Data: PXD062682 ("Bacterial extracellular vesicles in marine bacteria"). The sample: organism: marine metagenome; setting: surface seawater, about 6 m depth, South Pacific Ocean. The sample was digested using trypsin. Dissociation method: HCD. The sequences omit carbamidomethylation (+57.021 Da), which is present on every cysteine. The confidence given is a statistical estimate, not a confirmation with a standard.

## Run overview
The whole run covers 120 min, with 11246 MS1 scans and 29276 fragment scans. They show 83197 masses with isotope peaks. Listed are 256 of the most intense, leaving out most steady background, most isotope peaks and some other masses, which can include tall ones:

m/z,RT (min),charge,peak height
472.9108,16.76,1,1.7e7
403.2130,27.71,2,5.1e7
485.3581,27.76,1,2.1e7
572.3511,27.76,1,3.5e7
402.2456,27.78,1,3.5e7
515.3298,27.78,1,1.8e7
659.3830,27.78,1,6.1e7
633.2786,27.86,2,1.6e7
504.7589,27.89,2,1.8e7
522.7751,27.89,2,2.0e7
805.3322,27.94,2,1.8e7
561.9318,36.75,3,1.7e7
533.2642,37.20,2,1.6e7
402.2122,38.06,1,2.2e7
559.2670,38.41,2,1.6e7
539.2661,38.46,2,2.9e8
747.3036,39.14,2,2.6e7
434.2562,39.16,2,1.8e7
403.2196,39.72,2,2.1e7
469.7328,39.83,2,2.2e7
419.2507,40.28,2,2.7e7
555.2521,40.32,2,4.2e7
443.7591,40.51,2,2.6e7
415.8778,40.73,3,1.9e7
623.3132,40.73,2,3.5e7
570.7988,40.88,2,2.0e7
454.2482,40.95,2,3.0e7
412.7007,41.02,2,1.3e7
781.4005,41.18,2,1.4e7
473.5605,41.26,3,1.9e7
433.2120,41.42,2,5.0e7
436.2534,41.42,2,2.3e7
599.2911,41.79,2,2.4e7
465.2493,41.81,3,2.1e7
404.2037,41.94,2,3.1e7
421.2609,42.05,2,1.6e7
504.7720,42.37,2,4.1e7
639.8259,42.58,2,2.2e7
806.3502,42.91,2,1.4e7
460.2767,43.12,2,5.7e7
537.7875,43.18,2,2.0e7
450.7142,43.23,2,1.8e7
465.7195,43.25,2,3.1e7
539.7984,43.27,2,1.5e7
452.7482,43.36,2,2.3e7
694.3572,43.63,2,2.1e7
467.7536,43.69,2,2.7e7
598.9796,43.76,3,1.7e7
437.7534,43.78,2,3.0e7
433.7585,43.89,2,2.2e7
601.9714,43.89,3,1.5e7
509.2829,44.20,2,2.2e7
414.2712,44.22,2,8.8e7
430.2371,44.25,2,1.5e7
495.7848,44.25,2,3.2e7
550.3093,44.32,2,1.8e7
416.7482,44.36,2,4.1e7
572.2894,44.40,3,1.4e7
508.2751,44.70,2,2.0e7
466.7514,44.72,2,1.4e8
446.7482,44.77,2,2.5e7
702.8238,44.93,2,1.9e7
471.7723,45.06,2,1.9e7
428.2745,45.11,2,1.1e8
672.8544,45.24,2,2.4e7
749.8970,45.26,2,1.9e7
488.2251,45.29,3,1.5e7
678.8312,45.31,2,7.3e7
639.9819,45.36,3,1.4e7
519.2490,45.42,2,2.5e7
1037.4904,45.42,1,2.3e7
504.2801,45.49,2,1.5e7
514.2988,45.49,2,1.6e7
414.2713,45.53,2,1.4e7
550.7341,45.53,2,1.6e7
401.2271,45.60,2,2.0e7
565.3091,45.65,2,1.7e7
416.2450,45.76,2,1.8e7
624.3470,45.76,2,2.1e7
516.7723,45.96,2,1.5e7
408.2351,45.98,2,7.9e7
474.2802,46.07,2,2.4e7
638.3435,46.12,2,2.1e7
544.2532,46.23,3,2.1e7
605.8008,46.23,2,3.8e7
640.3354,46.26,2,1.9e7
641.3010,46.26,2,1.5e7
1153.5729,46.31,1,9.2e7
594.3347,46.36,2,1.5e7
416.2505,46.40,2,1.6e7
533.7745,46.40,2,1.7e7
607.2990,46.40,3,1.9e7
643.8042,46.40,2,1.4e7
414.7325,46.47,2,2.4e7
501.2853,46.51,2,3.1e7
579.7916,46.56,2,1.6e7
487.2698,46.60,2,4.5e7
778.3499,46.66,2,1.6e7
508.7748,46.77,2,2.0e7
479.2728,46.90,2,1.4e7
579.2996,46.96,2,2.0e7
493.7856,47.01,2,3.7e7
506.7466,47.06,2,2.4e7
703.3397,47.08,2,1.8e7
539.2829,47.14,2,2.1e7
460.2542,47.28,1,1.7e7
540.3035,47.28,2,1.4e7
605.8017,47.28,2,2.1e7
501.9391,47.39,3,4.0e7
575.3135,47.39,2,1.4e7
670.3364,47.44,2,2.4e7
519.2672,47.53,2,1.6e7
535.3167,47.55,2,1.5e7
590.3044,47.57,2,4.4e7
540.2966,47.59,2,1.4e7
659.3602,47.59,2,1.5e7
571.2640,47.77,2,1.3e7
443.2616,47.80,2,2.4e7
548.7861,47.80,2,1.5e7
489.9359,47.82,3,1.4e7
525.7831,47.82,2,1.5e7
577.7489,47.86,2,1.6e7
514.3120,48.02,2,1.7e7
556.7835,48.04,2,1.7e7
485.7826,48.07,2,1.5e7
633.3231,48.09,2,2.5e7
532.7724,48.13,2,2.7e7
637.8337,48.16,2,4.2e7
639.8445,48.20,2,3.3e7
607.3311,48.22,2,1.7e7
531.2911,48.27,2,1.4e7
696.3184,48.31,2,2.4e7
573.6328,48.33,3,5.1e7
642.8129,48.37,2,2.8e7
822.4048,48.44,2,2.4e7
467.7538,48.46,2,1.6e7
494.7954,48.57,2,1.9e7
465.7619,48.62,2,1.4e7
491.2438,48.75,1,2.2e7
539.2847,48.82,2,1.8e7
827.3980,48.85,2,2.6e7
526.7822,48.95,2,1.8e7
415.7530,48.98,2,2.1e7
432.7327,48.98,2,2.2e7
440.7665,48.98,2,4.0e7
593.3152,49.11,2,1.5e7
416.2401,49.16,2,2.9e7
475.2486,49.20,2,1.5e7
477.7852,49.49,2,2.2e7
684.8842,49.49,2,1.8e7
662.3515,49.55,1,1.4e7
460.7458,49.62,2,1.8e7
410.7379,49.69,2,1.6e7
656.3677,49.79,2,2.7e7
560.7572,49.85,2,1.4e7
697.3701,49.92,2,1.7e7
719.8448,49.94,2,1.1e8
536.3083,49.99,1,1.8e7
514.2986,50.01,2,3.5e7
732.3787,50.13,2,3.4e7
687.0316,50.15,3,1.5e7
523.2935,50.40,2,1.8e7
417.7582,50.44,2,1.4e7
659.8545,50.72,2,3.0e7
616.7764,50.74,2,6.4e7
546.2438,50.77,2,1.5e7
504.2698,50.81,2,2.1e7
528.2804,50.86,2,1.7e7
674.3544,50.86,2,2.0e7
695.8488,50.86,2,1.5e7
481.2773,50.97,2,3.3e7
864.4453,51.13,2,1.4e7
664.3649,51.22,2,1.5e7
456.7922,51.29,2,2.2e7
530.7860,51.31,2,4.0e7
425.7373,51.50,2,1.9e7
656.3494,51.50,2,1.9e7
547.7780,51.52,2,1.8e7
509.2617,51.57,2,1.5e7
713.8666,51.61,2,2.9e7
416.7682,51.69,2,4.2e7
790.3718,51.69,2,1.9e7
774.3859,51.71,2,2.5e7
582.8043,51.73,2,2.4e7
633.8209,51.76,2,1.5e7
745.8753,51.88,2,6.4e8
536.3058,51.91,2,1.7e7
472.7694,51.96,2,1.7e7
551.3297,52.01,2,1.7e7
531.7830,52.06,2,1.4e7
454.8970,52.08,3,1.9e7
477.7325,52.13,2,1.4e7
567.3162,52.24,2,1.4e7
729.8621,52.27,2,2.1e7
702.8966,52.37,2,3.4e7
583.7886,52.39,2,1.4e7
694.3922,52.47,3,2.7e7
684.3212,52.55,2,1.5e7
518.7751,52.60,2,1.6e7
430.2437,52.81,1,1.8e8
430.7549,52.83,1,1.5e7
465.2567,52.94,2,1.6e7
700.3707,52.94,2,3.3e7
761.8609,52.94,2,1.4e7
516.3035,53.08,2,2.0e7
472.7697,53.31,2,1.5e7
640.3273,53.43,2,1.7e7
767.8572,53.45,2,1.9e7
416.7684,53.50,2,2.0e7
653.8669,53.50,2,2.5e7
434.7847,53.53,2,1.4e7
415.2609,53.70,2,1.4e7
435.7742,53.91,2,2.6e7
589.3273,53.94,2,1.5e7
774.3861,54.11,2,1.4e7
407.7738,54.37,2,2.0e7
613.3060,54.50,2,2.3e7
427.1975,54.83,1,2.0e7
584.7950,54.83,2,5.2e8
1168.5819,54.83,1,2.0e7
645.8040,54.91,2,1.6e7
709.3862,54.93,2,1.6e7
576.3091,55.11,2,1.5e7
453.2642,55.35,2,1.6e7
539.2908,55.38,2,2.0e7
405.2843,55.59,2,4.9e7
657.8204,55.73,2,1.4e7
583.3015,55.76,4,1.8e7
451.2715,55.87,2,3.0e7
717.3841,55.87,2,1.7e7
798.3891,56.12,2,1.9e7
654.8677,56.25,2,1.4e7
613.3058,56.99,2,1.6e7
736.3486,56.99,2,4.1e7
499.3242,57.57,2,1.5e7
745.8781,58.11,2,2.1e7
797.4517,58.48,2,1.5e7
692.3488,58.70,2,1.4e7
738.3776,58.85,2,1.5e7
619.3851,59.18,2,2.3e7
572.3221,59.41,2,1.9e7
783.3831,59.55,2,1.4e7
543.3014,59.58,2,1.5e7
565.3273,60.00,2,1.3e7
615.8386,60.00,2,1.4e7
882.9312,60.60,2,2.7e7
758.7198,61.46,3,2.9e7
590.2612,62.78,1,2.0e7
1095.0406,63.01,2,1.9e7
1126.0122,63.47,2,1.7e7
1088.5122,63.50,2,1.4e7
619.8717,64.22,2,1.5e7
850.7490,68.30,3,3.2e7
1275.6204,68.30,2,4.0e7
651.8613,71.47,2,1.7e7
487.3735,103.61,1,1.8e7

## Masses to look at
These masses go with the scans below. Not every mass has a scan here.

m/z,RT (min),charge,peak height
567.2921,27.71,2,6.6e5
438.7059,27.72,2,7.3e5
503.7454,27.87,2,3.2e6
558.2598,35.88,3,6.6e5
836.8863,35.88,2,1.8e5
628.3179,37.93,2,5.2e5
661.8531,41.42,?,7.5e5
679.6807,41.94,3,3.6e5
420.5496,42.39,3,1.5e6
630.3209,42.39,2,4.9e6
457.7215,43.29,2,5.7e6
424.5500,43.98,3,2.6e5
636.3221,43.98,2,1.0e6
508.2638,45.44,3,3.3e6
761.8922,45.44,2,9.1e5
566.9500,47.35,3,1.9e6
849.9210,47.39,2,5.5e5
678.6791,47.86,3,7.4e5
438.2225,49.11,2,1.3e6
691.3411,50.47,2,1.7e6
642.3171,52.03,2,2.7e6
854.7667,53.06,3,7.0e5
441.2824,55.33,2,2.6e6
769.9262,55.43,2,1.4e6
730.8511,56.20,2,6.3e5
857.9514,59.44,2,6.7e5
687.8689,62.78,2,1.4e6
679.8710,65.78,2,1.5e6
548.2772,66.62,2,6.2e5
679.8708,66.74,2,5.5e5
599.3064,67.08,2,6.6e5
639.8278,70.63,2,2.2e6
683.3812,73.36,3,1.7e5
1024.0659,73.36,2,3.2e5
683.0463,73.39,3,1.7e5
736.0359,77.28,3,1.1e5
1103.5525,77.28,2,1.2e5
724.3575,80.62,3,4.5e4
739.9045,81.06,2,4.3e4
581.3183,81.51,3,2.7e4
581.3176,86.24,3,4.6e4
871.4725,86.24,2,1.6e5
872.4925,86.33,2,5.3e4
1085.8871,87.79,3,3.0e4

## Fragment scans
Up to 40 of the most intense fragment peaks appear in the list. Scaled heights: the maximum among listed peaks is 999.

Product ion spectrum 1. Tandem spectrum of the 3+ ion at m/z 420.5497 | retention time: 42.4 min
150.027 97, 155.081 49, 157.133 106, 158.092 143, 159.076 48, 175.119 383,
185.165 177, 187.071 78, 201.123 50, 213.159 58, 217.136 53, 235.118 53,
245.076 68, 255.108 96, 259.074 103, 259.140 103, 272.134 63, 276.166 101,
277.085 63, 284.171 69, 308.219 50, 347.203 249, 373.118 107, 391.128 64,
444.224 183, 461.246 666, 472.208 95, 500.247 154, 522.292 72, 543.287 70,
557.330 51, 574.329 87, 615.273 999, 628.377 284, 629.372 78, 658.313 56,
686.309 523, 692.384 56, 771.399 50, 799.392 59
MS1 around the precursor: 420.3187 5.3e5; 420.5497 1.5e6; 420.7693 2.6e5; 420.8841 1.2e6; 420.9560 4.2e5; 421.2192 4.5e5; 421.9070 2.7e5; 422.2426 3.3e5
Putative IDs:
* DRVEDALNATR [99%]
Ion assignments: {"y1-NH3": 158.092, "int. DA-CO": 159.076, "y1": 175.119, "int. DA": 187.071, "int. ED": 245.076, "b2-NH3": 255.108, "y2-NH3": 259.140, "b2": 272.134, "y2": 276.166, "y3": 347.203, "y4-NH3": 444.224, "y4": 461.246, "b4": 500.247, "y5": 574.329, "b5": 615.273, "a6": 658.313, "b6": 686.309, "a7": 771.399, "b7": 799.392}

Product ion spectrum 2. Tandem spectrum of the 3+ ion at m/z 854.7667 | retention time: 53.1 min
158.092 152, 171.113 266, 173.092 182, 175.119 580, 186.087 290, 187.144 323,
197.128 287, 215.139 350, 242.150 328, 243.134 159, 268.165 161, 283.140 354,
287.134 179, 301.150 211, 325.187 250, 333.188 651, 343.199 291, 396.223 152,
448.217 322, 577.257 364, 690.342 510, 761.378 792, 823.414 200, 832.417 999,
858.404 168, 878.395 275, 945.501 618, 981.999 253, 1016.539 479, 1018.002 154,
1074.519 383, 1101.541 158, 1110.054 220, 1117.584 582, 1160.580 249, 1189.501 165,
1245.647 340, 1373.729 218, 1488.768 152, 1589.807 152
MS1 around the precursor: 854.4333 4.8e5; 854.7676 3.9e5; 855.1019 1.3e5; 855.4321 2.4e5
Putative IDs: not identified

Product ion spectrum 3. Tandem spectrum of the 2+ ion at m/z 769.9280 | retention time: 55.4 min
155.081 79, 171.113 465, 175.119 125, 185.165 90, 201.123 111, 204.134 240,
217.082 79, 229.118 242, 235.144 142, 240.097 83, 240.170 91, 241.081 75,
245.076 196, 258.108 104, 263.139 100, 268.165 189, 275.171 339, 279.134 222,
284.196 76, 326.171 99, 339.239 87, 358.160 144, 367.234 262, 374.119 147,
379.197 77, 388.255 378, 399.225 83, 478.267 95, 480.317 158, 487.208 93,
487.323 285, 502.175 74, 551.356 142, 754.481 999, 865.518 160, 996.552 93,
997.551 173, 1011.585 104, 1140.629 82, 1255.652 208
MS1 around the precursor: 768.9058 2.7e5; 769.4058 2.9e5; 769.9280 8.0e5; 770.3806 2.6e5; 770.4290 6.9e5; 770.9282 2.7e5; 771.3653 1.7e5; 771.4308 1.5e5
Putative IDs:
* AVIDEEQPGIVLAGK [99%]
Ion assignments: {"int. PG": 155.081, "b2": 171.113, "int. ID-CO": 201.123, "y2": 204.134, "int. DE-CO": 217.082, "int. ID": 229.118, "int. EQ-H2O": 240.097, "int. DE": 245.076, "int. EQ": 258.108, "int. PGI": 268.165, "y3": 275.171, "b3": 284.196, "int. IDE": 358.160, "int. PGIV": 367.234, "int. DEE": 374.119, "y4": 388.255, "b4": 399.225, "int. PGIVL": 480.317, "y5": 487.323, "int. DEEQ": 502.175, "int. PGIVLA": 551.356, "y8": 754.481, "y9-NH3": 865.518, "y10": 1011.585, "y11": 1140.629, "y12": 1255.652}

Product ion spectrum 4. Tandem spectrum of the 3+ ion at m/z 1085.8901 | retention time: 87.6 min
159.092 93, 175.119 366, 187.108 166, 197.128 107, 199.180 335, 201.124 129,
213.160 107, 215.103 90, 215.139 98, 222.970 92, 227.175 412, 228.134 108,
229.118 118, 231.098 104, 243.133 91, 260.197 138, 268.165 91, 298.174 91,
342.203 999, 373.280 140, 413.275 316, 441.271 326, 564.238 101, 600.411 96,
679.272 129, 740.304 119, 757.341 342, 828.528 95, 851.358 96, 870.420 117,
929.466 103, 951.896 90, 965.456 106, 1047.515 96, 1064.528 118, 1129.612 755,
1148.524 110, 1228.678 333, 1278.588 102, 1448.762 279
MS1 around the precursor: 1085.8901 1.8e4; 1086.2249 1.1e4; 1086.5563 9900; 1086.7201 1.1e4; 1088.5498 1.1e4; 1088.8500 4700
Putative IDs:
* ILDVPFTM(ox)ADATTLTEAGYVGEDVENIILK as its M+1 isotope [90%]
Ion assignments: {"int. DV-CO": 187.108, "int. VP": 197.128, "a2": 199.180, "int. LD-CO": 201.124, "int. DV": 215.103, "int. TL": 215.139, "b2": 227.175, "int. NI": 228.134, "int. LD": 229.118, "int. TE": 231.098, "y2": 260.197, "b3": 342.203, "y3": 373.280, "a4": 413.275, "b4": 441.271, "y5": 600.411, "int. PFTM(ox)AD": 679.272, "y10": 1129.612, "y11": 1228.678, "y13": 1448.762}

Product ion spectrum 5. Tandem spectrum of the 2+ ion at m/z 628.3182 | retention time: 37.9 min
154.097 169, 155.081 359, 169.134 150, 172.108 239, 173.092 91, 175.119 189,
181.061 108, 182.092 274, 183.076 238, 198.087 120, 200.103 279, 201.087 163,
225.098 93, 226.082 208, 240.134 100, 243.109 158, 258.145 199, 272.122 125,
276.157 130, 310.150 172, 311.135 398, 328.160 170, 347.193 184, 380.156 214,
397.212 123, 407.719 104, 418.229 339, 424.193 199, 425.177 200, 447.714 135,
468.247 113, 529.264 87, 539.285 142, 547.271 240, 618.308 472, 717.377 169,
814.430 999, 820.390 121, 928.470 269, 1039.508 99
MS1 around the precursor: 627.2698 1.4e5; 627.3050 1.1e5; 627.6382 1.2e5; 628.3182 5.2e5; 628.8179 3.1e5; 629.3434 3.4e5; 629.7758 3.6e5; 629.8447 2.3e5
Putative IDs:
* QAQNPVAEAAEK [99%]
Ion assignments: {"a2": 172.108, "int. AE-CO": 173.092, "b2-H2O": 182.092, "b2-NH3": 183.076, "b2": 200.103, "int. AE": 201.087, "int. QN": 243.109, "y2-H2O": 258.145, "int. AEA": 272.122, "y2": 276.157, "b3-H2O": 310.150, "b3-NH3": 311.135, "b3": 328.160, "y3": 347.193, "y8(2+)": 407.719, "y4": 418.229, "b4-H2O": 424.193, "b4-NH3": 425.177, "int. PVAEA": 468.247, "y5-H2O": 529.264, "int. PVAEAA": 539.285, "y5": 547.271, "y6": 618.308, "y7": 717.377, "y8": 814.430, "b8-H2O": 820.390, "y9": 928.470, "y10-NH3": 1039.508}

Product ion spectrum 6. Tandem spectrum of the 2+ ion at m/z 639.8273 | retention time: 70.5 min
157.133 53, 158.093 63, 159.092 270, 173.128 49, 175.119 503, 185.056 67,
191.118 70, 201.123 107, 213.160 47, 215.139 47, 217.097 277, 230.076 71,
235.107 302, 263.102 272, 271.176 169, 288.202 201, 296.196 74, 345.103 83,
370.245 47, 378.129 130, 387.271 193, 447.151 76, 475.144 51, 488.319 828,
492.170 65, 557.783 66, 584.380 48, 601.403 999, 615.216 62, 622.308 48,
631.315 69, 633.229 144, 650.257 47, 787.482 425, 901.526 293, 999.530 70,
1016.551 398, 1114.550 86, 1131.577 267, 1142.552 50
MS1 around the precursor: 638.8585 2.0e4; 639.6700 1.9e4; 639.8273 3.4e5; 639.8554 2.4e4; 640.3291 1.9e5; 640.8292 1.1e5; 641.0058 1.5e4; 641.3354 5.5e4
Putative IDs:
* FDDNWLTVLR [99%]
Ion assignments: {"y1-NH3": 158.093, "Imm-W": 159.092, "int. TV-CO": 173.128, "y1": 175.119, "int. TV": 201.123, "int. VL": 213.160, "int. LT": 215.139, "int. DN": 230.076, "a2": 235.107, "b2": 263.102, "y2-NH3": 271.176, "y2": 288.202, "int. DDN": 345.103, "y3-NH3": 370.245, "b3": 378.129, "y3": 387.271, "b4-NH3": 475.144, "y4": 488.319, "b4": 492.170, "y9-NH3(2+)": 557.783, "y5-NH3": 584.380, "y5": 601.403, "parent-NH3(2+)": 631.315, "y6": 787.482, "y7": 901.526, "y8-NH3": 999.530, "y8": 1016.551, "y9-NH3": 1114.550, "y9": 1131.577}

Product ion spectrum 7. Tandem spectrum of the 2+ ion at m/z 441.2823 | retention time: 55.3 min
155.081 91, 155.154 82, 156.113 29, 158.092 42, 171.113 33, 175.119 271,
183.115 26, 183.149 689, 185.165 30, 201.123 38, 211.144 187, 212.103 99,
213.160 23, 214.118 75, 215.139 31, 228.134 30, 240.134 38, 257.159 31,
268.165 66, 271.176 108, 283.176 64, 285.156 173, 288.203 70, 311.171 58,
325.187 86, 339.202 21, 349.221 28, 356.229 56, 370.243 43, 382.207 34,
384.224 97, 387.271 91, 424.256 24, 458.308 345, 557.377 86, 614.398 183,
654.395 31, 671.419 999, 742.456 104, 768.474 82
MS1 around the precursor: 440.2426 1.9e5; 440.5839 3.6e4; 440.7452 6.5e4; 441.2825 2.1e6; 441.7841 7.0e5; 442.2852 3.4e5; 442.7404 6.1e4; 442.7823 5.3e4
Putative IDs:
* (+26)-LAGGVAVIR [85%]
Ion assignments: {"y1-NH3": 158.092, "int. VA": 171.113, "y1": 175.119, "a2": 183.149, "int. VI-CO": 185.165, "b2": 211.144, "int. VI": 213.160, "int. GGV": 214.118, "int. GVA": 228.134, "b3": 268.165, "y2-NH3": 271.176, "int. AGGV": 285.156, "y2": 288.203, "b4": 325.187, "y3-NH3": 370.243, "y3": 387.271, "b5": 424.256, "y4": 458.308, "y5": 557.377, "y6": 614.398, "y7-NH3": 654.395, "y7": 671.419, "y8": 742.456}

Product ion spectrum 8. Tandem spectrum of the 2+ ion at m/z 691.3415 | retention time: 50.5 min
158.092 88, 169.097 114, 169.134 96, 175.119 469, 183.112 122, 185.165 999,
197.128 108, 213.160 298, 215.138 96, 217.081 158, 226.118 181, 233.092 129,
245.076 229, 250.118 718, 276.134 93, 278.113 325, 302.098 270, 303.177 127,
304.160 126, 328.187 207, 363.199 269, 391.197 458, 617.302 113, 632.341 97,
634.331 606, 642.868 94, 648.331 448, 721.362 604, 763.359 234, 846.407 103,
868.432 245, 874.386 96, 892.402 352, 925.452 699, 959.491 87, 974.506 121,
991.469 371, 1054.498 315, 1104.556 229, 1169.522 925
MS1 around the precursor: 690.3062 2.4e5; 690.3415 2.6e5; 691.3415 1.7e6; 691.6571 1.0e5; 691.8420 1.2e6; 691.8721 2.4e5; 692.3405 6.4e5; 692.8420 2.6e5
Putative IDs:
* LVDEGFSPAYGAR [99%]
Ion assignments: {"y1-NH3": 158.092, "int. PA": 169.097, "y1": 175.119, "a2": 185.165, "b2": 213.160, "int. DE-CO": 217.081, "int. DE": 245.076, "int. DEG": 302.098, "y3": 303.177, "b3": 328.187, "y6-NH3": 617.302, "y6": 634.331, "y7": 721.362, "y8": 868.432, "y9": 925.452, "y10": 1054.498, "y11": 1169.522}

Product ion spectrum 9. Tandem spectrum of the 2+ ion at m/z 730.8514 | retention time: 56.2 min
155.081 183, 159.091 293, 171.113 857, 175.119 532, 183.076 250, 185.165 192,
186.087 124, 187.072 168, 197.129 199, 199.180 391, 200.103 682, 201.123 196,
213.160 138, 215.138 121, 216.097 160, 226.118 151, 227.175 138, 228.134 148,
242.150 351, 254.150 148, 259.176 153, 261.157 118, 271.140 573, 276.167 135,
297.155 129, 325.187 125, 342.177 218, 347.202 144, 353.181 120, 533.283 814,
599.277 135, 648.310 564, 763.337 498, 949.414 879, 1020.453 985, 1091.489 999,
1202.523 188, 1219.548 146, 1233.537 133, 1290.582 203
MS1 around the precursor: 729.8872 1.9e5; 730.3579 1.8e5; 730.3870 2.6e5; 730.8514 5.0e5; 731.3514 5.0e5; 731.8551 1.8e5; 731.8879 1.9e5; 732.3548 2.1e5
Putative IDs:
* VAAQAAWDDWATR [99%]
Ion assignments: {"Imm-W": 159.091, "b2": 171.113, "y1": 175.119, "int. AQ": 200.103, "b3": 242.150, "int. AAQ": 271.140, "y2": 276.167, "int. AAQA": 342.177, "y3": 347.202, "b4-NH3": 353.181, "y4": 533.283, "y5": 648.310, "y6": 763.337, "y7": 949.414, "y8": 1020.453, "y9": 1091.489, "y10-NH3": 1202.523, "y10": 1219.548, "y11": 1290.582}

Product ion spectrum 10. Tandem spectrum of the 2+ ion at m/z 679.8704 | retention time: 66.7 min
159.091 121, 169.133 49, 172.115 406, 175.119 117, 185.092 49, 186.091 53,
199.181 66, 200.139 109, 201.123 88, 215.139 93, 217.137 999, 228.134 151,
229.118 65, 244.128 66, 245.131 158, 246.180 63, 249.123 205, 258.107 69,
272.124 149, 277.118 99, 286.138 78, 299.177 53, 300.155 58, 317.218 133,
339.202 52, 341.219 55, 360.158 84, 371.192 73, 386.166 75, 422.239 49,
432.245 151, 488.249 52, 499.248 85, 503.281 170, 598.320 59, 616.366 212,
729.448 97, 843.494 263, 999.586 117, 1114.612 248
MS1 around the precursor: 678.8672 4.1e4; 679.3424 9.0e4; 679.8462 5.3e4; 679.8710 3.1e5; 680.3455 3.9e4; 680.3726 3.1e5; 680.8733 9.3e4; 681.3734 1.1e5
Putative IDs:
* MLN(deam)GVNILADAVK [99%]
Ion assignments: {"int. NI-CO": 200.139, "int. LN(deam)-CO": 201.123, "a2": 217.137, "int. NI": 228.134, "int. LN(deam)": 229.118, "b2": 245.131, "y2": 246.180, "int. ADA": 258.107, "int. N(deam)GV": 272.124, "int. LN(deam)G": 286.138, "int. LAD": 300.155, "y3": 317.218, "int. NIL": 341.219, "b3": 360.158, "int. LADA": 371.192, "int. N(deam)GVN": 386.166, "y4": 432.245, "y5": 503.281, "y6": 616.366, "y7": 729.448, "y8": 843.494, "y10": 999.586, "y11": 1114.612}

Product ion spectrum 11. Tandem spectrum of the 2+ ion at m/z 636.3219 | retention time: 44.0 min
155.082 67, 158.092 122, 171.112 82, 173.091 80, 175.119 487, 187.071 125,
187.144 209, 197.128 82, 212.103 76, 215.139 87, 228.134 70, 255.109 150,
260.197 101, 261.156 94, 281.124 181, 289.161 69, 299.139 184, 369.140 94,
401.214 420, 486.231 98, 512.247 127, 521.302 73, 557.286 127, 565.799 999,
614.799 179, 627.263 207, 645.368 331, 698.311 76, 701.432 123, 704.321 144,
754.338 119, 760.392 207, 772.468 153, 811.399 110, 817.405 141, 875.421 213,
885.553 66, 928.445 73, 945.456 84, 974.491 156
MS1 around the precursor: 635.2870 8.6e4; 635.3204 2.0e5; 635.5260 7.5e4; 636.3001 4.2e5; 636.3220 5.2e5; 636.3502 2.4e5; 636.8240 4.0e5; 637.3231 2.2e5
Putative IDs:
* (+26)-DRVDDALNATR [85%]
Ion assignments: {"int. AT-H2O": 155.082, "y1-NH3": 158.092, "int. AT": 173.091, "y1": 175.119, "int. DA": 187.071, "int. LN": 228.134, "b2-NH3": 281.124, "int. RVDD": 486.231, "b4": 512.247, "y10-NH3(2+)": 557.286, "y10(2+)": 565.799, "y6": 645.368, "b6": 698.311, "y7": 760.392, "b7": 811.399, "y8": 875.421, "y9": 974.491}

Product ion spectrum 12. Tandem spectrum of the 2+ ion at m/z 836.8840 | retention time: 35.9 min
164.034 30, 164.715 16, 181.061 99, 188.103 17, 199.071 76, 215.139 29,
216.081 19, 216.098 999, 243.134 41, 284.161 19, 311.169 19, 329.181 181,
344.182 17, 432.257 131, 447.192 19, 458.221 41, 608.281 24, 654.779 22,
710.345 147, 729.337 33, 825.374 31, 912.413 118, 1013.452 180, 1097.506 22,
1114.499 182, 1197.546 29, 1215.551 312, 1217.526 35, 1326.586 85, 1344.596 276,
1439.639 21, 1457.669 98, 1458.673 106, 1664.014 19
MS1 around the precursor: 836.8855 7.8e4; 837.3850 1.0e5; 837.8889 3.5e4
Putative IDs:
* SQIETTTSDYDREK [99%]
Ion assignments: {"a2": 188.103, "b2-NH3": 199.071, "int. IE-CO": 215.139, "b2": 216.098, "int. IE": 243.134, "b3-H2O": 311.169, "b3": 329.181, "int. IET": 344.182, "y3": 432.257, "b4": 458.221, "y10(2+)": 608.281, "y5": 710.345, "y12(2+)": 729.337, "y6": 825.374, "y7": 912.413, "y8": 1013.452, "y9": 1114.499, "y10-H2O": 1197.546, "y10": 1215.551, "y11-H2O": 1326.586, "y11": 1344.596, "y12-H2O": 1439.639, "y12": 1457.669, "y12+i": 1458.673}

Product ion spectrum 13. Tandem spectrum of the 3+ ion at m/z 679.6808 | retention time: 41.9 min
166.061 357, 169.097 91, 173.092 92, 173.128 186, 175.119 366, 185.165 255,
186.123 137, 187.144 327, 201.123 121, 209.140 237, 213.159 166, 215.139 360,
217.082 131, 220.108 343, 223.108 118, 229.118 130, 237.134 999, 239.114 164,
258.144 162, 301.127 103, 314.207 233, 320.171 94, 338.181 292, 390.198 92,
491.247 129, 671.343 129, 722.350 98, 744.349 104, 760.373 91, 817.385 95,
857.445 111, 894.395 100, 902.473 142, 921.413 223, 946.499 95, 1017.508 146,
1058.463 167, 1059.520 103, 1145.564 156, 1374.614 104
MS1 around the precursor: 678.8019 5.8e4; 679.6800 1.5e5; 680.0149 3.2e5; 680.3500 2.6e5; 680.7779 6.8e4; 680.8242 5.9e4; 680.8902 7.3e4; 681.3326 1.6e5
Putative IDs: no peptide assigned

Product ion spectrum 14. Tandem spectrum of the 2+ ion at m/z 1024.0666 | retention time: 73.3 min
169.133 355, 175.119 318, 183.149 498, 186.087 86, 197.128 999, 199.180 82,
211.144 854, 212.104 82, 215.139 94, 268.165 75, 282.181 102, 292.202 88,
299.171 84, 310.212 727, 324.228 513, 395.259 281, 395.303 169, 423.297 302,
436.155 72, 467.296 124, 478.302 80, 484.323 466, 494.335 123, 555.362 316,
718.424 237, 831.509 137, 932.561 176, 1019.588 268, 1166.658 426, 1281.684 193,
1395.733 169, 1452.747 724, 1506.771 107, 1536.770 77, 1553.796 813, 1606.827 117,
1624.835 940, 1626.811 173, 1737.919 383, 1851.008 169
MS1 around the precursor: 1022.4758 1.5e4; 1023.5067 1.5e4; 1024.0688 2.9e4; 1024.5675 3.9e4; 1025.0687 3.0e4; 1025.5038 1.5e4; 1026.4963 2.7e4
Putative IDs:
* VPIIATGNDFSTLYAPLVR [99%]
Ion assignments: {"a2": 169.133, "y1": 175.119, "int. PI-CO": 183.149, "b2": 197.128, "int. PI": 211.144, "int. TL": 215.139, "int. APL": 282.181, "b3-H2O": 292.202, "b3": 310.212, "int. PII": 324.228, "a4": 395.303, "b4": 423.297, "y4-NH3": 467.296, "y4": 484.323, "b5": 494.335, "y5": 555.362, "y6": 718.424, "y7": 831.509, "y8": 932.561, "y9": 1019.588, "y10": 1166.658, "y11": 1281.684, "y12": 1395.733, "y13": 1452.747, "y14-NH3": 1536.770, "y14": 1553.796, "y15-H2O": 1606.827, "y15": 1624.835, "y16": 1737.919, "y17": 1851.008}

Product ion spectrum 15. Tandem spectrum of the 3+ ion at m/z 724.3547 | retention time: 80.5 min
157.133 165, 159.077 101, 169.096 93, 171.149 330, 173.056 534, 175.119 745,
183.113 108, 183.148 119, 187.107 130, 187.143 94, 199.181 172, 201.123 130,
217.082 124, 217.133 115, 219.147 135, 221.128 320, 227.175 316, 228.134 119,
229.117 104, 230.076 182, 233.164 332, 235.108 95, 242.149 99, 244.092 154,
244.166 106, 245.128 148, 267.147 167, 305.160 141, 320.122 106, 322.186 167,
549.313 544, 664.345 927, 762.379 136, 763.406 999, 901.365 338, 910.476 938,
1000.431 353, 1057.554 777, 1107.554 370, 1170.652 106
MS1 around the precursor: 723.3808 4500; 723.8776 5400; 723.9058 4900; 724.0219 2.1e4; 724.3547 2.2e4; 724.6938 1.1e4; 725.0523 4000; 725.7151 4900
Putative IDs:
* DGAGDGQGKDVLFFVDNIFR as its M+1 isotope [99%]
Ion assignments: {"b2": 173.056, "y1": 175.119, "int. NI": 228.134, "int. DN": 230.076, "b3": 244.092, "y2-NH3": 305.160, "y2": 322.186, "y4": 549.313, "y5": 664.345, "y6": 763.406, "b10": 901.365, "y7": 910.476, "b11": 1000.431, "y8": 1057.554}

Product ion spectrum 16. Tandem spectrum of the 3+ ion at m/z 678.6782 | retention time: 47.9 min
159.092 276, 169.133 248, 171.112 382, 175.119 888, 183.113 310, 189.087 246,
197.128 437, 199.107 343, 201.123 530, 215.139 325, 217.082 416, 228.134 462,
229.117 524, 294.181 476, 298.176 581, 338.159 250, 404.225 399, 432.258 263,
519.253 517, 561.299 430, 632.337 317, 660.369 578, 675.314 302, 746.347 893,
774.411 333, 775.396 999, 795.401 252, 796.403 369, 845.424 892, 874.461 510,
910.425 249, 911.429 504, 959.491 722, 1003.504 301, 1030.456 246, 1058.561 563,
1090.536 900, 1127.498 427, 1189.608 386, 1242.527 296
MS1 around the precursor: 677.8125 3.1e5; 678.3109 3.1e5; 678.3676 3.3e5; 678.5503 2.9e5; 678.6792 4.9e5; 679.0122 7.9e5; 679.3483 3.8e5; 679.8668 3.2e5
Putative IDs:
* KGDM(ox)VQAVVSEVDVEKER [99%]
Ion assignments: {"int. AV": 171.112, "y1": 175.119, "int. SE-CO": 189.087, "int. EV-CO": 201.123, "int. SE": 217.082, "int. VQ": 228.134, "int. EV": 229.117, "b6(2+)": 338.159, "y3": 432.258, "y4": 561.299, "y5": 660.369, "b6": 675.314, "b7": 746.347, "y6": 775.396, "b8": 845.424, "y7": 874.461, "y8": 1003.504, "y9": 1090.536, "y10": 1189.608}

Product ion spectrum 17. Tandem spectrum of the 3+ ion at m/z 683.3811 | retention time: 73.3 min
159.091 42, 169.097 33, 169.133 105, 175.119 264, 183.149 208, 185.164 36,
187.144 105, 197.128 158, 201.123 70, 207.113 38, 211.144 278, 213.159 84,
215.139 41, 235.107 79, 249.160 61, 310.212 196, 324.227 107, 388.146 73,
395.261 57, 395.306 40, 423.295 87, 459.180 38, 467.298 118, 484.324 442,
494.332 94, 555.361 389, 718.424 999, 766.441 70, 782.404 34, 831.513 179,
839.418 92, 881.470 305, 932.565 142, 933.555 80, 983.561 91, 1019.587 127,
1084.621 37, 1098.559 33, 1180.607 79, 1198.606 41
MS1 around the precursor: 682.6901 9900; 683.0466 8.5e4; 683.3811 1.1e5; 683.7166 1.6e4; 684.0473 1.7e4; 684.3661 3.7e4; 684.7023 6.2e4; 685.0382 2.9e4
Putative IDs:
* VPIIATGNDFSTLYAPLVR as its M+1 isotope [99%]
Ion assignments: {"int. AP": 169.097, "a2": 169.133, "y1": 175.119, "int. PI-CO": 183.149, "int. LV-CO": 185.164, "int. TL-CO": 187.144, "b2": 197.128, "int. FS-CO": 207.113, "int. PI": 211.144, "int. LV": 213.159, "int. TL": 215.139, "int. FS": 235.107, "b3": 310.212, "int. PII": 324.227, "int. TGND": 388.146, "b4": 423.295, "y4-NH3": 467.298, "y4": 484.324, "b5": 494.332, "y5": 555.361, "y6": 718.424, "b8": 766.441, "y7": 831.513, "b9": 881.470, "y9": 1019.587, "b12-H2O": 1198.606}

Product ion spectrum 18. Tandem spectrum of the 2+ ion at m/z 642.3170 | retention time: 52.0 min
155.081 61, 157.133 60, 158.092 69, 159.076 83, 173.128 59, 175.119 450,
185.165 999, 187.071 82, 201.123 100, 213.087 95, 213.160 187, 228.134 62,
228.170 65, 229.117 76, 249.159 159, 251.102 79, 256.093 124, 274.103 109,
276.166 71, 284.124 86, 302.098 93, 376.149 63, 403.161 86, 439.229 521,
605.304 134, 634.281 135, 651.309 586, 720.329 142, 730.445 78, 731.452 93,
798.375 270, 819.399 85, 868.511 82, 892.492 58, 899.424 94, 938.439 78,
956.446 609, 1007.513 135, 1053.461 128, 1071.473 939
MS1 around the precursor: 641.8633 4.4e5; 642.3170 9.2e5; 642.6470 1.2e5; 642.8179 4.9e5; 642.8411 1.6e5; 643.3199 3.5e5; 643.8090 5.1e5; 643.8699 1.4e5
Putative IDs:
* VIDGTFPDYTR [99%]
Ion assignments: {"y1-NH3": 158.092, "int. GT": 159.076, "y1": 175.119, "a2": 185.165, "int. ID-CO": 201.123, "int. PD": 213.087, "b2": 213.160, "int. ID": 229.117, "int. DGT-H2O": 256.093, "int. DGT": 274.103, "y2": 276.166, "int. PDY": 376.149, "y3": 439.229, "y5-NH3": 634.281, "y5": 651.309, "y6": 798.375, "y7": 899.424, "y8-H2O": 938.439, "y8": 956.446, "y9-H2O": 1053.461, "y9": 1071.473}

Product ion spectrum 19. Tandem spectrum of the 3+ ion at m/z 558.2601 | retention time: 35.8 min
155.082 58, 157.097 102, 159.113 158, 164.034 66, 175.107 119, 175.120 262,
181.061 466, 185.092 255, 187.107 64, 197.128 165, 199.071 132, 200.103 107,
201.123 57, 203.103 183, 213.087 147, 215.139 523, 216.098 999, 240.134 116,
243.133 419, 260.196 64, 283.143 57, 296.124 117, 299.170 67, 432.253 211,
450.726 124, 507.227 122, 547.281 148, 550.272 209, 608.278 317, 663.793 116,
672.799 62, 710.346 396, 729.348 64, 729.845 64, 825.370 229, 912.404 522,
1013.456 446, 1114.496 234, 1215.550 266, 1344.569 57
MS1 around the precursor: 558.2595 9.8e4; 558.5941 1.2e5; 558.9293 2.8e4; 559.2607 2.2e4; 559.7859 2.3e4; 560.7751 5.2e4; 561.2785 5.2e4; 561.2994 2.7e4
Same neutral mass as scan 12, at another charge and at about the same time. Recurring here: that scan's y6, y7, y8, y9, y10, y10(2+), y11 and y12(2+).
Putative IDs:
* SQIETTTSDYDREK [99%]
Ion assignments: {"int. TT-CO": 175.107, "int. TT-H2O": 185.092, "b2-NH3": 199.071, "int. TT": 203.103, "int. IE-CO": 215.139, "b2": 216.098, "int. IE": 243.133, "y3": 432.253, "y8(2+)": 507.227, "y4": 547.281, "y10(2+)": 608.278, "y11-H2O(2+)": 663.793, "y11(2+)": 672.799, "y5": 710.346, "y12(2+)": 729.348, "y12(2+)+i": 729.845, "y6": 825.370, "y7": 912.404, "y8": 1013.456, "y9": 1114.496, "y10": 1215.550, "y11": 1344.569}

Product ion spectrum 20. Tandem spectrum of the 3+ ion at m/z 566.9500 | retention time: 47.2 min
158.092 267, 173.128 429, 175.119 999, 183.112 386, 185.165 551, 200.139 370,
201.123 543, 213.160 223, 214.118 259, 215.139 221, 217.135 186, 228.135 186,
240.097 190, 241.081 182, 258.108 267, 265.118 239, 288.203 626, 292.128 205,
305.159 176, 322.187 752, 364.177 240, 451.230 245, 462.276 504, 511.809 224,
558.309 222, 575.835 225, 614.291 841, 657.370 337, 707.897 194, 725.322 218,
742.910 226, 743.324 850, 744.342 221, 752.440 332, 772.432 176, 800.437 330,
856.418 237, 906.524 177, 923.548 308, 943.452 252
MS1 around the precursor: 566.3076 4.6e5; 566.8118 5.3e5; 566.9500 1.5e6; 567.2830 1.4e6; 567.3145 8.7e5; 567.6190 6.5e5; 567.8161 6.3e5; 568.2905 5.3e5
Putative IDs:
* LKQEQESLEYEFR [99%]
Ion assignments: {"y1-NH3": 158.092, "y1": 175.119, "y2-NH3": 305.159, "y2": 322.187, "y3": 451.230, "y4": 614.291, "y5-H2O": 725.322, "y6": 856.418, "y7": 943.452}

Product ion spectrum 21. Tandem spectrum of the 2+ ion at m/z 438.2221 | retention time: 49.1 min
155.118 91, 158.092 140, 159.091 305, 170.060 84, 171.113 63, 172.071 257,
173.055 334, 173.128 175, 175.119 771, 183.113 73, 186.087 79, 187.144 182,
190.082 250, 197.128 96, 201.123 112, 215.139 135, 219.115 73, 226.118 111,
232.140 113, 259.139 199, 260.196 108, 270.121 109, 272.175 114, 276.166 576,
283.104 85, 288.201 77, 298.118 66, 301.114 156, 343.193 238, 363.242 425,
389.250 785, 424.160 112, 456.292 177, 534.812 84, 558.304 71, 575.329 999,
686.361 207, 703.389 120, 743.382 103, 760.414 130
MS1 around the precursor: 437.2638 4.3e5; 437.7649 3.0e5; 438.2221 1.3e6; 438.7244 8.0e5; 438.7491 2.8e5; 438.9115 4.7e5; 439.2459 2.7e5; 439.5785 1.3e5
Putative IDs:
* DANWLTR [85%]
Ion assignments: {"y1-NH3": 158.092, "Imm-W": 159.091, "y1": 175.119, "int. AN": 186.087, "int. LT-CO": 187.144, "int. LT-H2O": 197.128, "int. LT": 215.139, "y2-NH3": 259.139, "y2": 276.166, "b3-H2O": 283.104, "b3": 301.114, "y3": 389.250, "y4-NH3": 558.304, "y4": 575.329, "y6-NH3": 743.382, "y6": 760.414}

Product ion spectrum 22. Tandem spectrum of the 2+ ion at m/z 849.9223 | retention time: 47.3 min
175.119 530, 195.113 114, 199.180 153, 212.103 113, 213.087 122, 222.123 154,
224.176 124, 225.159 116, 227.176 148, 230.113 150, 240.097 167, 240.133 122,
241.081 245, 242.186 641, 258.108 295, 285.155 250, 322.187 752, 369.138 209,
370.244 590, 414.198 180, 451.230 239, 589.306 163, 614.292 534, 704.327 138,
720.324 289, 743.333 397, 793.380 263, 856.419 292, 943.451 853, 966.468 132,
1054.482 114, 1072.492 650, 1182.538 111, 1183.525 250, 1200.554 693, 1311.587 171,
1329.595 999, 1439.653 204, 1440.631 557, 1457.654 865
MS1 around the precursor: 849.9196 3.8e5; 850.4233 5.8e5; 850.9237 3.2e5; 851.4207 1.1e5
Same neutral mass as scan 20, at another charge and at about the same time. The peaks in common include that scan's y1, y2, y3, y4, y6 and y7.
Putative IDs:
* LKQEQESLEYEFR [99%]
Ion assignments: {"y1": 175.119, "b2-H2O": 224.176, "b2-NH3": 225.159, "int. QE-CO": 230.113, "int. QE-H2O": 240.097, "b2": 242.186, "int. QE": 258.108, "y2": 322.187, "b3": 370.244, "y3": 451.230, "y4": 614.292, "y11-H2O(2+)": 720.324, "y5": 743.333, "y12(2+)": 793.380, "y6": 856.419, "y7": 943.451, "y8-H2O": 1054.482, "y8": 1072.492, "y9-H2O": 1182.538, "y9-NH3": 1183.525, "y9": 1200.554, "y10-H2O": 1311.587, "y10": 1329.595, "y11-H2O": 1439.653, "y11-NH3": 1440.631, "y11": 1457.654}

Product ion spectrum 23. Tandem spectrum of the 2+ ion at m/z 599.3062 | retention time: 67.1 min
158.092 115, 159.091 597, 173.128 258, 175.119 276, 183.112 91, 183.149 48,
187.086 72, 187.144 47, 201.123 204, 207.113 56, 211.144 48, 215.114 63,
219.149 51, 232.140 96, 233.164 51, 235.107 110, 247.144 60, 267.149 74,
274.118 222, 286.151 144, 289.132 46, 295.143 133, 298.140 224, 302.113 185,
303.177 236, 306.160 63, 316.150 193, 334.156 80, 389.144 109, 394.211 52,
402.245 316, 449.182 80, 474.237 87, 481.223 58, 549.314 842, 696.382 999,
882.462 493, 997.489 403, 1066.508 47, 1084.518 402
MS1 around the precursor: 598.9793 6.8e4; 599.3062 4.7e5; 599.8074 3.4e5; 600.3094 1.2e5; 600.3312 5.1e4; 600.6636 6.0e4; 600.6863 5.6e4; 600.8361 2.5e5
Putative IDs:
* LSDWFFVAGR [99%]
Ion assignments: {"y1-NH3": 158.092, "Imm-W": 159.091, "a2": 173.128, "y1": 175.119, "b2-H2O": 183.112, "b2": 201.123, "y2-NH3": 215.114, "int. FV-CO": 219.149, "y2": 232.140, "int. FV": 247.144, "int. FF-CO": 267.149, "int. DW-CO": 274.118, "y3-NH3": 286.151, "int. FF": 295.143, "b3-H2O": 298.140, "int. DW": 302.113, "y3": 303.177, "int. WF-CO": 306.160, "b3": 316.150, "int. WF": 334.156, "int. SDW": 389.144, "int. FFV": 394.211, "y4": 402.245, "int. DWF": 449.182, "int. WFF": 481.223, "y5": 549.314, "y6": 696.382, "y7": 882.462, "y8": 997.489, "y9-H2O": 1066.508, "y9": 1084.518}

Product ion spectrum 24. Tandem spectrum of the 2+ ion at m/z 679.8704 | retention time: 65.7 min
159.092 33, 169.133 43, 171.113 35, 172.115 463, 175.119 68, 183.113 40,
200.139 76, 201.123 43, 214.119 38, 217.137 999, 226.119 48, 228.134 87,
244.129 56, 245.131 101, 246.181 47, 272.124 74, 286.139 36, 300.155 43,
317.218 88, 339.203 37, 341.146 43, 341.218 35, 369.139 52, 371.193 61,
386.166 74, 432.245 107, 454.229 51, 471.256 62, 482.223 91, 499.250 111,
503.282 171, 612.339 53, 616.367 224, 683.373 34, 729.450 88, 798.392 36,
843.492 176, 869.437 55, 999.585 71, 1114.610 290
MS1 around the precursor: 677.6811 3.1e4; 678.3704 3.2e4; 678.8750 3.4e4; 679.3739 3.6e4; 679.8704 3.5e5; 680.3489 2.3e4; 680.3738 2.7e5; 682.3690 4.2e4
Same precursor as scan 10. Shared peaks include scan 10's y3, y4, y5, y6, y7, y8, y10 and y11.
Putative IDs:
* MLN(deam)GVNILADAVK [99%]
Ion assignments: {"int. AV": 171.113, "int. NI-CO": 200.139, "int. VN": 214.119, "a2": 217.137, "int. NI": 228.134, "b2": 245.131, "y2": 246.181, "int. N(deam)GV": 272.124, "int. LN(deam)G": 286.139, "int. LAD": 300.155, "y3": 317.218, "int. NIL": 341.218, "int. LADA": 371.193, "int. N(deam)GVN": 386.166, "y4": 432.245, "y5": 503.282, "y6": 616.367, "y7": 729.450, "y8": 843.492, "y10": 999.585, "y11": 1114.610}

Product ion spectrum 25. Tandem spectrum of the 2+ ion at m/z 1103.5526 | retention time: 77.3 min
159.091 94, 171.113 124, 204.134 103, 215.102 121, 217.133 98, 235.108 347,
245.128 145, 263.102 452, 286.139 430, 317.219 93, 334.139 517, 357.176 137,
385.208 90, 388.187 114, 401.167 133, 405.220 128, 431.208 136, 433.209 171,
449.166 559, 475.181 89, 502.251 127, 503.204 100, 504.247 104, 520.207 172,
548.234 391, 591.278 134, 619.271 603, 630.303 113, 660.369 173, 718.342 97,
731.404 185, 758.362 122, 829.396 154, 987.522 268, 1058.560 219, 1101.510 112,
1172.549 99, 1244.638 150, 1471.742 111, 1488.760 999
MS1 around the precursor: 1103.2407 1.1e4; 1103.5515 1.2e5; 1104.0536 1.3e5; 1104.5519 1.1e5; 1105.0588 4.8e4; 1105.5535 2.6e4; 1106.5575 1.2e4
Putative IDs:
* DFADVAVPFWAGAQASNAALGK [99%]
Ion assignments: {"Imm-W": 159.091, "int. VA": 171.113, "y2": 204.134, "int. DV": 215.102, "int. PF-CO": 217.133, "a2": 235.108, "int. PF": 245.128, "b2": 263.102, "int. ADV": 286.139, "y3": 317.219, "b3": 334.139, "int. ADVA": 357.176, "int. DVAV": 385.208, "int. PFW": 431.208, "int. FADV": 433.209, "b4": 449.166, "b5": 548.234, "a6": 591.278, "b6": 619.271, "int. PFWAGA": 630.303, "y7": 660.369, "b7": 718.342, "y8": 731.404, "y11": 987.522, "y12": 1058.560, "y13": 1244.638, "y15-NH3": 1471.742, "y15": 1488.760}

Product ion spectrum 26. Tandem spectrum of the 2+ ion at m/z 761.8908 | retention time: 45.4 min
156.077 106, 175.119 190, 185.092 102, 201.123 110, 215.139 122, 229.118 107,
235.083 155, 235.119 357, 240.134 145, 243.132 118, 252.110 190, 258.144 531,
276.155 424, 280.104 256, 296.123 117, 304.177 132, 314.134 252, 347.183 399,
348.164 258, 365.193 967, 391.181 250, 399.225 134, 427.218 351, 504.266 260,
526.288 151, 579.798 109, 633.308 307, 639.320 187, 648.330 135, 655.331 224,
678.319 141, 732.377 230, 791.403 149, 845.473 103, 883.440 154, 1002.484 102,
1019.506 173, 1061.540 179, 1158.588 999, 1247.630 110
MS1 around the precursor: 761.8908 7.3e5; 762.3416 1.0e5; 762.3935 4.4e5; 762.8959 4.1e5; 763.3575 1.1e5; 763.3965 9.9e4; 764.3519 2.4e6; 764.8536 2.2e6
Putative IDs:
* INHPSEVLELDQ(deam)K [90%]
* INHPSELVELDQ(deam)K [10%]
Ion assignments for the leading candidate: {"int. PS": 185.092, "int. EV-CO": 201.123, "int. LE-CO": 215.139, "int. EV": 229.118, "int. HP": 235.119, "int. LE": 243.132, "int. NH": 252.110, "y2-H2O": 258.144, "y2": 276.155, "int. PSE-H2O": 296.123, "int. PSE": 314.134, "b3-H2O": 347.183, "b3-NH3": 348.164, "b3": 365.193, "y3": 391.181, "y4": 504.266, "int. PSEVL": 526.288, "y10(2+)": 579.798, "y5": 633.308, "y11-H2O(2+)": 639.320, "y11(2+)": 648.330, "int. PSEVLE": 655.331, "b6": 678.319, "y7": 845.473, "b9-NH3": 1002.484, "b9": 1019.506, "y9": 1061.540, "y10": 1158.588, "b11": 1247.630}

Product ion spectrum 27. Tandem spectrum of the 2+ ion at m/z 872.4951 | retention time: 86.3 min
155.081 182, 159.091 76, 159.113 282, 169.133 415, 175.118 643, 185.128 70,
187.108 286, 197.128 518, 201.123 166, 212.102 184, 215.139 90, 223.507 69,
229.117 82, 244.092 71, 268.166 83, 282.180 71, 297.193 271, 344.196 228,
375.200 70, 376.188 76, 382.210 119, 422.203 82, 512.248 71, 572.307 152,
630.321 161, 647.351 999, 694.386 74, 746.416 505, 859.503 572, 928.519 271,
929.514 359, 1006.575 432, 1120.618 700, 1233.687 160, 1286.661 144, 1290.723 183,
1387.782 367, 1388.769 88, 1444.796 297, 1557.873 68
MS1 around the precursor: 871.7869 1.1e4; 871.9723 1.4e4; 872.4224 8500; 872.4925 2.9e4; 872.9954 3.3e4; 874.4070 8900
Putative IDs:
* SVLGPGLNFIVPFLDR [99%]
Ion assignments: {"int. GP": 155.081, "a2": 159.113, "int. VP-CO": 169.133, "y1": 175.118, "b2": 187.108, "int. VP": 197.128, "int. LD-CO": 201.123, "int. GPG": 212.102, "int. LD": 229.117, "int. LGP": 268.166, "b3-H2O": 282.180, "int. VPF": 344.196, "int. LNF": 375.200, "int. FLD": 376.188, "int. PGLN": 382.210, "y5-NH3": 630.321, "y5": 647.351, "y12(2+)": 694.386, "y6": 746.416, "y7": 859.503, "y8": 1006.575, "y9": 1120.618, "y10": 1233.687, "y11": 1290.723, "y12": 1387.782, "y13": 1444.796, "y14": 1557.873}

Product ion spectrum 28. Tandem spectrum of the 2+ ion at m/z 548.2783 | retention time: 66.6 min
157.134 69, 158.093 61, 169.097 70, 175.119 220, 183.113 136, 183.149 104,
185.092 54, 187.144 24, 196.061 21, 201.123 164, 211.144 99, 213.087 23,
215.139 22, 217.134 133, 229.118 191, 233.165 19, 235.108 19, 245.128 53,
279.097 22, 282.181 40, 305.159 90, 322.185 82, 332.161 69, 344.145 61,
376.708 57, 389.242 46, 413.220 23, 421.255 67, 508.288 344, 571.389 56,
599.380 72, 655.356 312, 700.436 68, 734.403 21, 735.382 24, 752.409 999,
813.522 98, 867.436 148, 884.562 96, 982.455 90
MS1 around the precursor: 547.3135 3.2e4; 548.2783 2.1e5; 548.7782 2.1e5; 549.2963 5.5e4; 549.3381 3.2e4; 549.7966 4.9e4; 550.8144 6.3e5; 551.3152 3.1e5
Putative IDs:
* LDDPFSVFR [99%]
Ion assignments: {"y1-NH3": 158.093, "y1": 175.119, "int. DP-CO": 185.092, "a2": 201.123, "int. DP": 213.087, "int. PF-CO": 217.134, "b2": 229.118, "int. FS": 235.108, "int. PF": 245.128, "y2-NH3": 305.159, "y2": 322.185, "int. PFS": 332.161, "b3": 344.145, "y6(2+)": 376.708, "y3": 421.255, "y4": 508.288, "y5": 655.356, "y6-H2O": 734.403, "y6-NH3": 735.382, "y6": 752.409, "y7": 867.436, "y8": 982.455}

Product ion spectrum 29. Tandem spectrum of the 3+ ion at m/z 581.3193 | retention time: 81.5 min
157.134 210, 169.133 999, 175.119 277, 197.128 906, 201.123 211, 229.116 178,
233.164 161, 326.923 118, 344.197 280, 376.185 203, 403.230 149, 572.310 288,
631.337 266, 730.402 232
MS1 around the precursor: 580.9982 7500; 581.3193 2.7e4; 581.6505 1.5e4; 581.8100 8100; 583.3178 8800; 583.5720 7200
Putative IDs:
* (+26)-AVFLDLEPTVIDEVR [90%]
Ion assignments: {"a2": 169.133, "y1": 175.119, "b2": 197.128, "int. TV": 201.123, "b3": 344.197, "int. FLD": 376.185, "y3": 403.230, "b5": 572.310, "y5": 631.337, "y6": 730.402}

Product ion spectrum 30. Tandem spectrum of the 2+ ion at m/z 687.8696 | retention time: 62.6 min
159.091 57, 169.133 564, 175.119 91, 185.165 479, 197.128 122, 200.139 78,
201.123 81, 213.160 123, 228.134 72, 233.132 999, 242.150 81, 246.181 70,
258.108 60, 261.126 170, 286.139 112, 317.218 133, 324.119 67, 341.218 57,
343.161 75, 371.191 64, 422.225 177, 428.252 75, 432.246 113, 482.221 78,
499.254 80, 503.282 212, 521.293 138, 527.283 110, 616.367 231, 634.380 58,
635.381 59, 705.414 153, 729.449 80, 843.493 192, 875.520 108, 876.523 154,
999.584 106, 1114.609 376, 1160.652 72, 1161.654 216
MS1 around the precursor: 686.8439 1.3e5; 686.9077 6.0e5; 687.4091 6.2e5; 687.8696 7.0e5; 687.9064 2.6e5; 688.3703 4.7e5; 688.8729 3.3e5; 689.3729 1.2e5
Against scan 10, this peptide measures about 16.00 Da heavier. The peaks in common include scan 10's y3, y4, y5, y6, y7, y8, y10 and y11. Moved by the same mass: scan 10's b2 to 261.126.
Putative IDs:
* M(ox)LN(deam)GVNILADAVK [99%]
Ion assignments: {"b2-CH4SO": 197.128, "int. NI-CO": 200.139, "int. NI": 228.134, "a2": 233.132, "y2": 246.181, "int. ADA": 258.108, "b2": 261.126, "int. LN(deam)G": 286.139, "y3": 317.218, "int. NIL": 341.218, "int. LADA": 371.191, "y4": 432.246, "y5": 503.282, "y6": 616.367, "y7": 729.449, "y8": 843.493, "y10": 999.584, "y11": 1114.609}

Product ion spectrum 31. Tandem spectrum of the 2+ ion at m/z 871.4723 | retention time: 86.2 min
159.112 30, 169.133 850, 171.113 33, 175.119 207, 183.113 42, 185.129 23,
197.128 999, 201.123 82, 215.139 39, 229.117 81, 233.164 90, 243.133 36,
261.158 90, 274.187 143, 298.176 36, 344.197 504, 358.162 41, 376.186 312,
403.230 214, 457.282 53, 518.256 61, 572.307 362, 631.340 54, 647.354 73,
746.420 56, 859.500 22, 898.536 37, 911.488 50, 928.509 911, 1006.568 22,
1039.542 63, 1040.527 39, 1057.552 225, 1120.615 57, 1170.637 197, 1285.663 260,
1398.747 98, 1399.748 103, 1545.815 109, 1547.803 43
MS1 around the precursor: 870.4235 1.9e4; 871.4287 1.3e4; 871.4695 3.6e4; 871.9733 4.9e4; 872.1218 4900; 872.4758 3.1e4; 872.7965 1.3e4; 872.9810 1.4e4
The same neutral mass as scan 29, at another charge, but 5 min later. The peaks in common include that scan's b2, b3, b5, y1, y3 and y5.
Putative IDs:
* (+26)-AVFLDLEPTVIDEVR [90%]
Ion assignments: {"a2": 169.133, "y1": 175.119, "int. TV-H2O": 183.113, "b2": 197.128, "int. TV": 201.123, "int. LE-CO": 215.139, "int. LD": 229.117, "int. FL-CO": 233.164, "int. LE": 243.133, "int. FL": 261.158, "y2": 274.187, "int. PTV": 298.176, "b3": 344.197, "int. DLE": 358.162, "int. FLD": 376.186, "y3": 403.230, "b4": 457.282, "y4": 518.256, "b5": 572.307, "y5": 631.340, "b8": 911.488, "y8": 928.509, "y9-H2O": 1039.542, "y9-NH3": 1040.527, "y9": 1057.552, "y10": 1170.637, "y11": 1285.663, "y12": 1398.747, "y12+i": 1399.748, "y13": 1545.815}

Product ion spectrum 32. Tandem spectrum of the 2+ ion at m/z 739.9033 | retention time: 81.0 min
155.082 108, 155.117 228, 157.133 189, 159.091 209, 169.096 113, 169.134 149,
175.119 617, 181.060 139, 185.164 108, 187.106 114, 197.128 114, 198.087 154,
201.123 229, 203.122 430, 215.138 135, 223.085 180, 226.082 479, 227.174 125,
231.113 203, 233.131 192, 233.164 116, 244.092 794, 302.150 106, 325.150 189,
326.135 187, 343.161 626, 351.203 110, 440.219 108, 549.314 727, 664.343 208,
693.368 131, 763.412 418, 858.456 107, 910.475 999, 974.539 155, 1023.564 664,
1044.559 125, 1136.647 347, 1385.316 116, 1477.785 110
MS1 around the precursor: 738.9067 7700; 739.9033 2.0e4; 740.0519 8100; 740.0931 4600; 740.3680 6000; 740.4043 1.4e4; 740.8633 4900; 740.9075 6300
Putative IDs:
* QDVLLFVDNIFR [99%]
Ion assignments: {"y1": 175.119, "b2-H2O": 226.082, "int. LL": 227.174, "b2": 244.092, "b3-H2O": 325.150, "b3-NH3": 326.135, "b3": 343.161, "y4": 549.314, "y5": 664.343, "y6": 763.412, "y7": 910.475, "y8": 1023.564, "y9": 1136.647}

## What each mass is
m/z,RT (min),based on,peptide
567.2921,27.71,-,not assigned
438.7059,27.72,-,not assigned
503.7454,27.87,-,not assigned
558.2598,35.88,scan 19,SQIETTTSDYDREK
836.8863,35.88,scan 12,SQIETTTSDYDREK
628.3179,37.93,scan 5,QAQNPVAEAAEK
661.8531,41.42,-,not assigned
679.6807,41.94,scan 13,not assigned
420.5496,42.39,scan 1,DRVEDALNATR
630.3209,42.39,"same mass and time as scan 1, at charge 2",DRVEDALNATR
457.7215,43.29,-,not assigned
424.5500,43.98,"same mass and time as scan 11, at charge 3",(+26)-DRVDDALNATR
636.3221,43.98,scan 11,(+26)-DRVDDALNATR
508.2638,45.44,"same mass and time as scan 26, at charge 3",INHPSEVLELDQ(deam)K
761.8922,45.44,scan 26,INHPSEVLELDQ(deam)K
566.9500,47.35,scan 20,LKQEQESLEYEFR
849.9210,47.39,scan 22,LKQEQESLEYEFR
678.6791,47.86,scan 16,KGDM(ox)VQAVVSEVDVEKER
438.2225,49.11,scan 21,DANWLTR
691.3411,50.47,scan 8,LVDEGFSPAYGAR
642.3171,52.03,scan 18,VIDGTFPDYTR
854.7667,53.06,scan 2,not assigned
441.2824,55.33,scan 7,(+26)-LAGGVAVIR
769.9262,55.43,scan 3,AVIDEEQPGIVLAGK
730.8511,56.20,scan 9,VAAQAAWDDWATR
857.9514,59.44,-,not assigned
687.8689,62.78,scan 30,M(ox)LN(deam)GVNILADAVK
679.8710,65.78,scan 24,MLN(deam)GVNILADAVK
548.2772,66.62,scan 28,LDDPFSVFR
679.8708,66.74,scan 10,MLN(deam)GVNILADAVK
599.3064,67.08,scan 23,LSDWFFVAGR
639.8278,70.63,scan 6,FDDNWLTVLR
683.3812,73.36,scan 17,VPIIATGNDFSTLYAPLVR as its M+1 isotope
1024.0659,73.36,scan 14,VPIIATGNDFSTLYAPLVR
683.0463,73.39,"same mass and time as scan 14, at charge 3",VPIIATGNDFSTLYAPLVR
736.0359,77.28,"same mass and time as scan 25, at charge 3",DFADVAVPFWAGAQASNAALGK
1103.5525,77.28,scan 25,DFADVAVPFWAGAQASNAALGK
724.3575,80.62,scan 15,DGAGDGQGKDVLFFVDNIFR as its M+1 isotope
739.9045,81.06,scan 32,QDVLLFVDNIFR
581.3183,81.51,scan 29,(+26)-AVFLDLEPTVIDEVR
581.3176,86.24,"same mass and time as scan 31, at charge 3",(+26)-AVFLDLEPTVIDEVR
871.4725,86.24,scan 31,(+26)-AVFLDLEPTVIDEVR
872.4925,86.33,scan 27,SVLGPGLNFIVPFLDR
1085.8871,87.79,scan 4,ILDVPFTM(ox)ADATTLTEAGYVGEDVENIILK as its M+1 isotope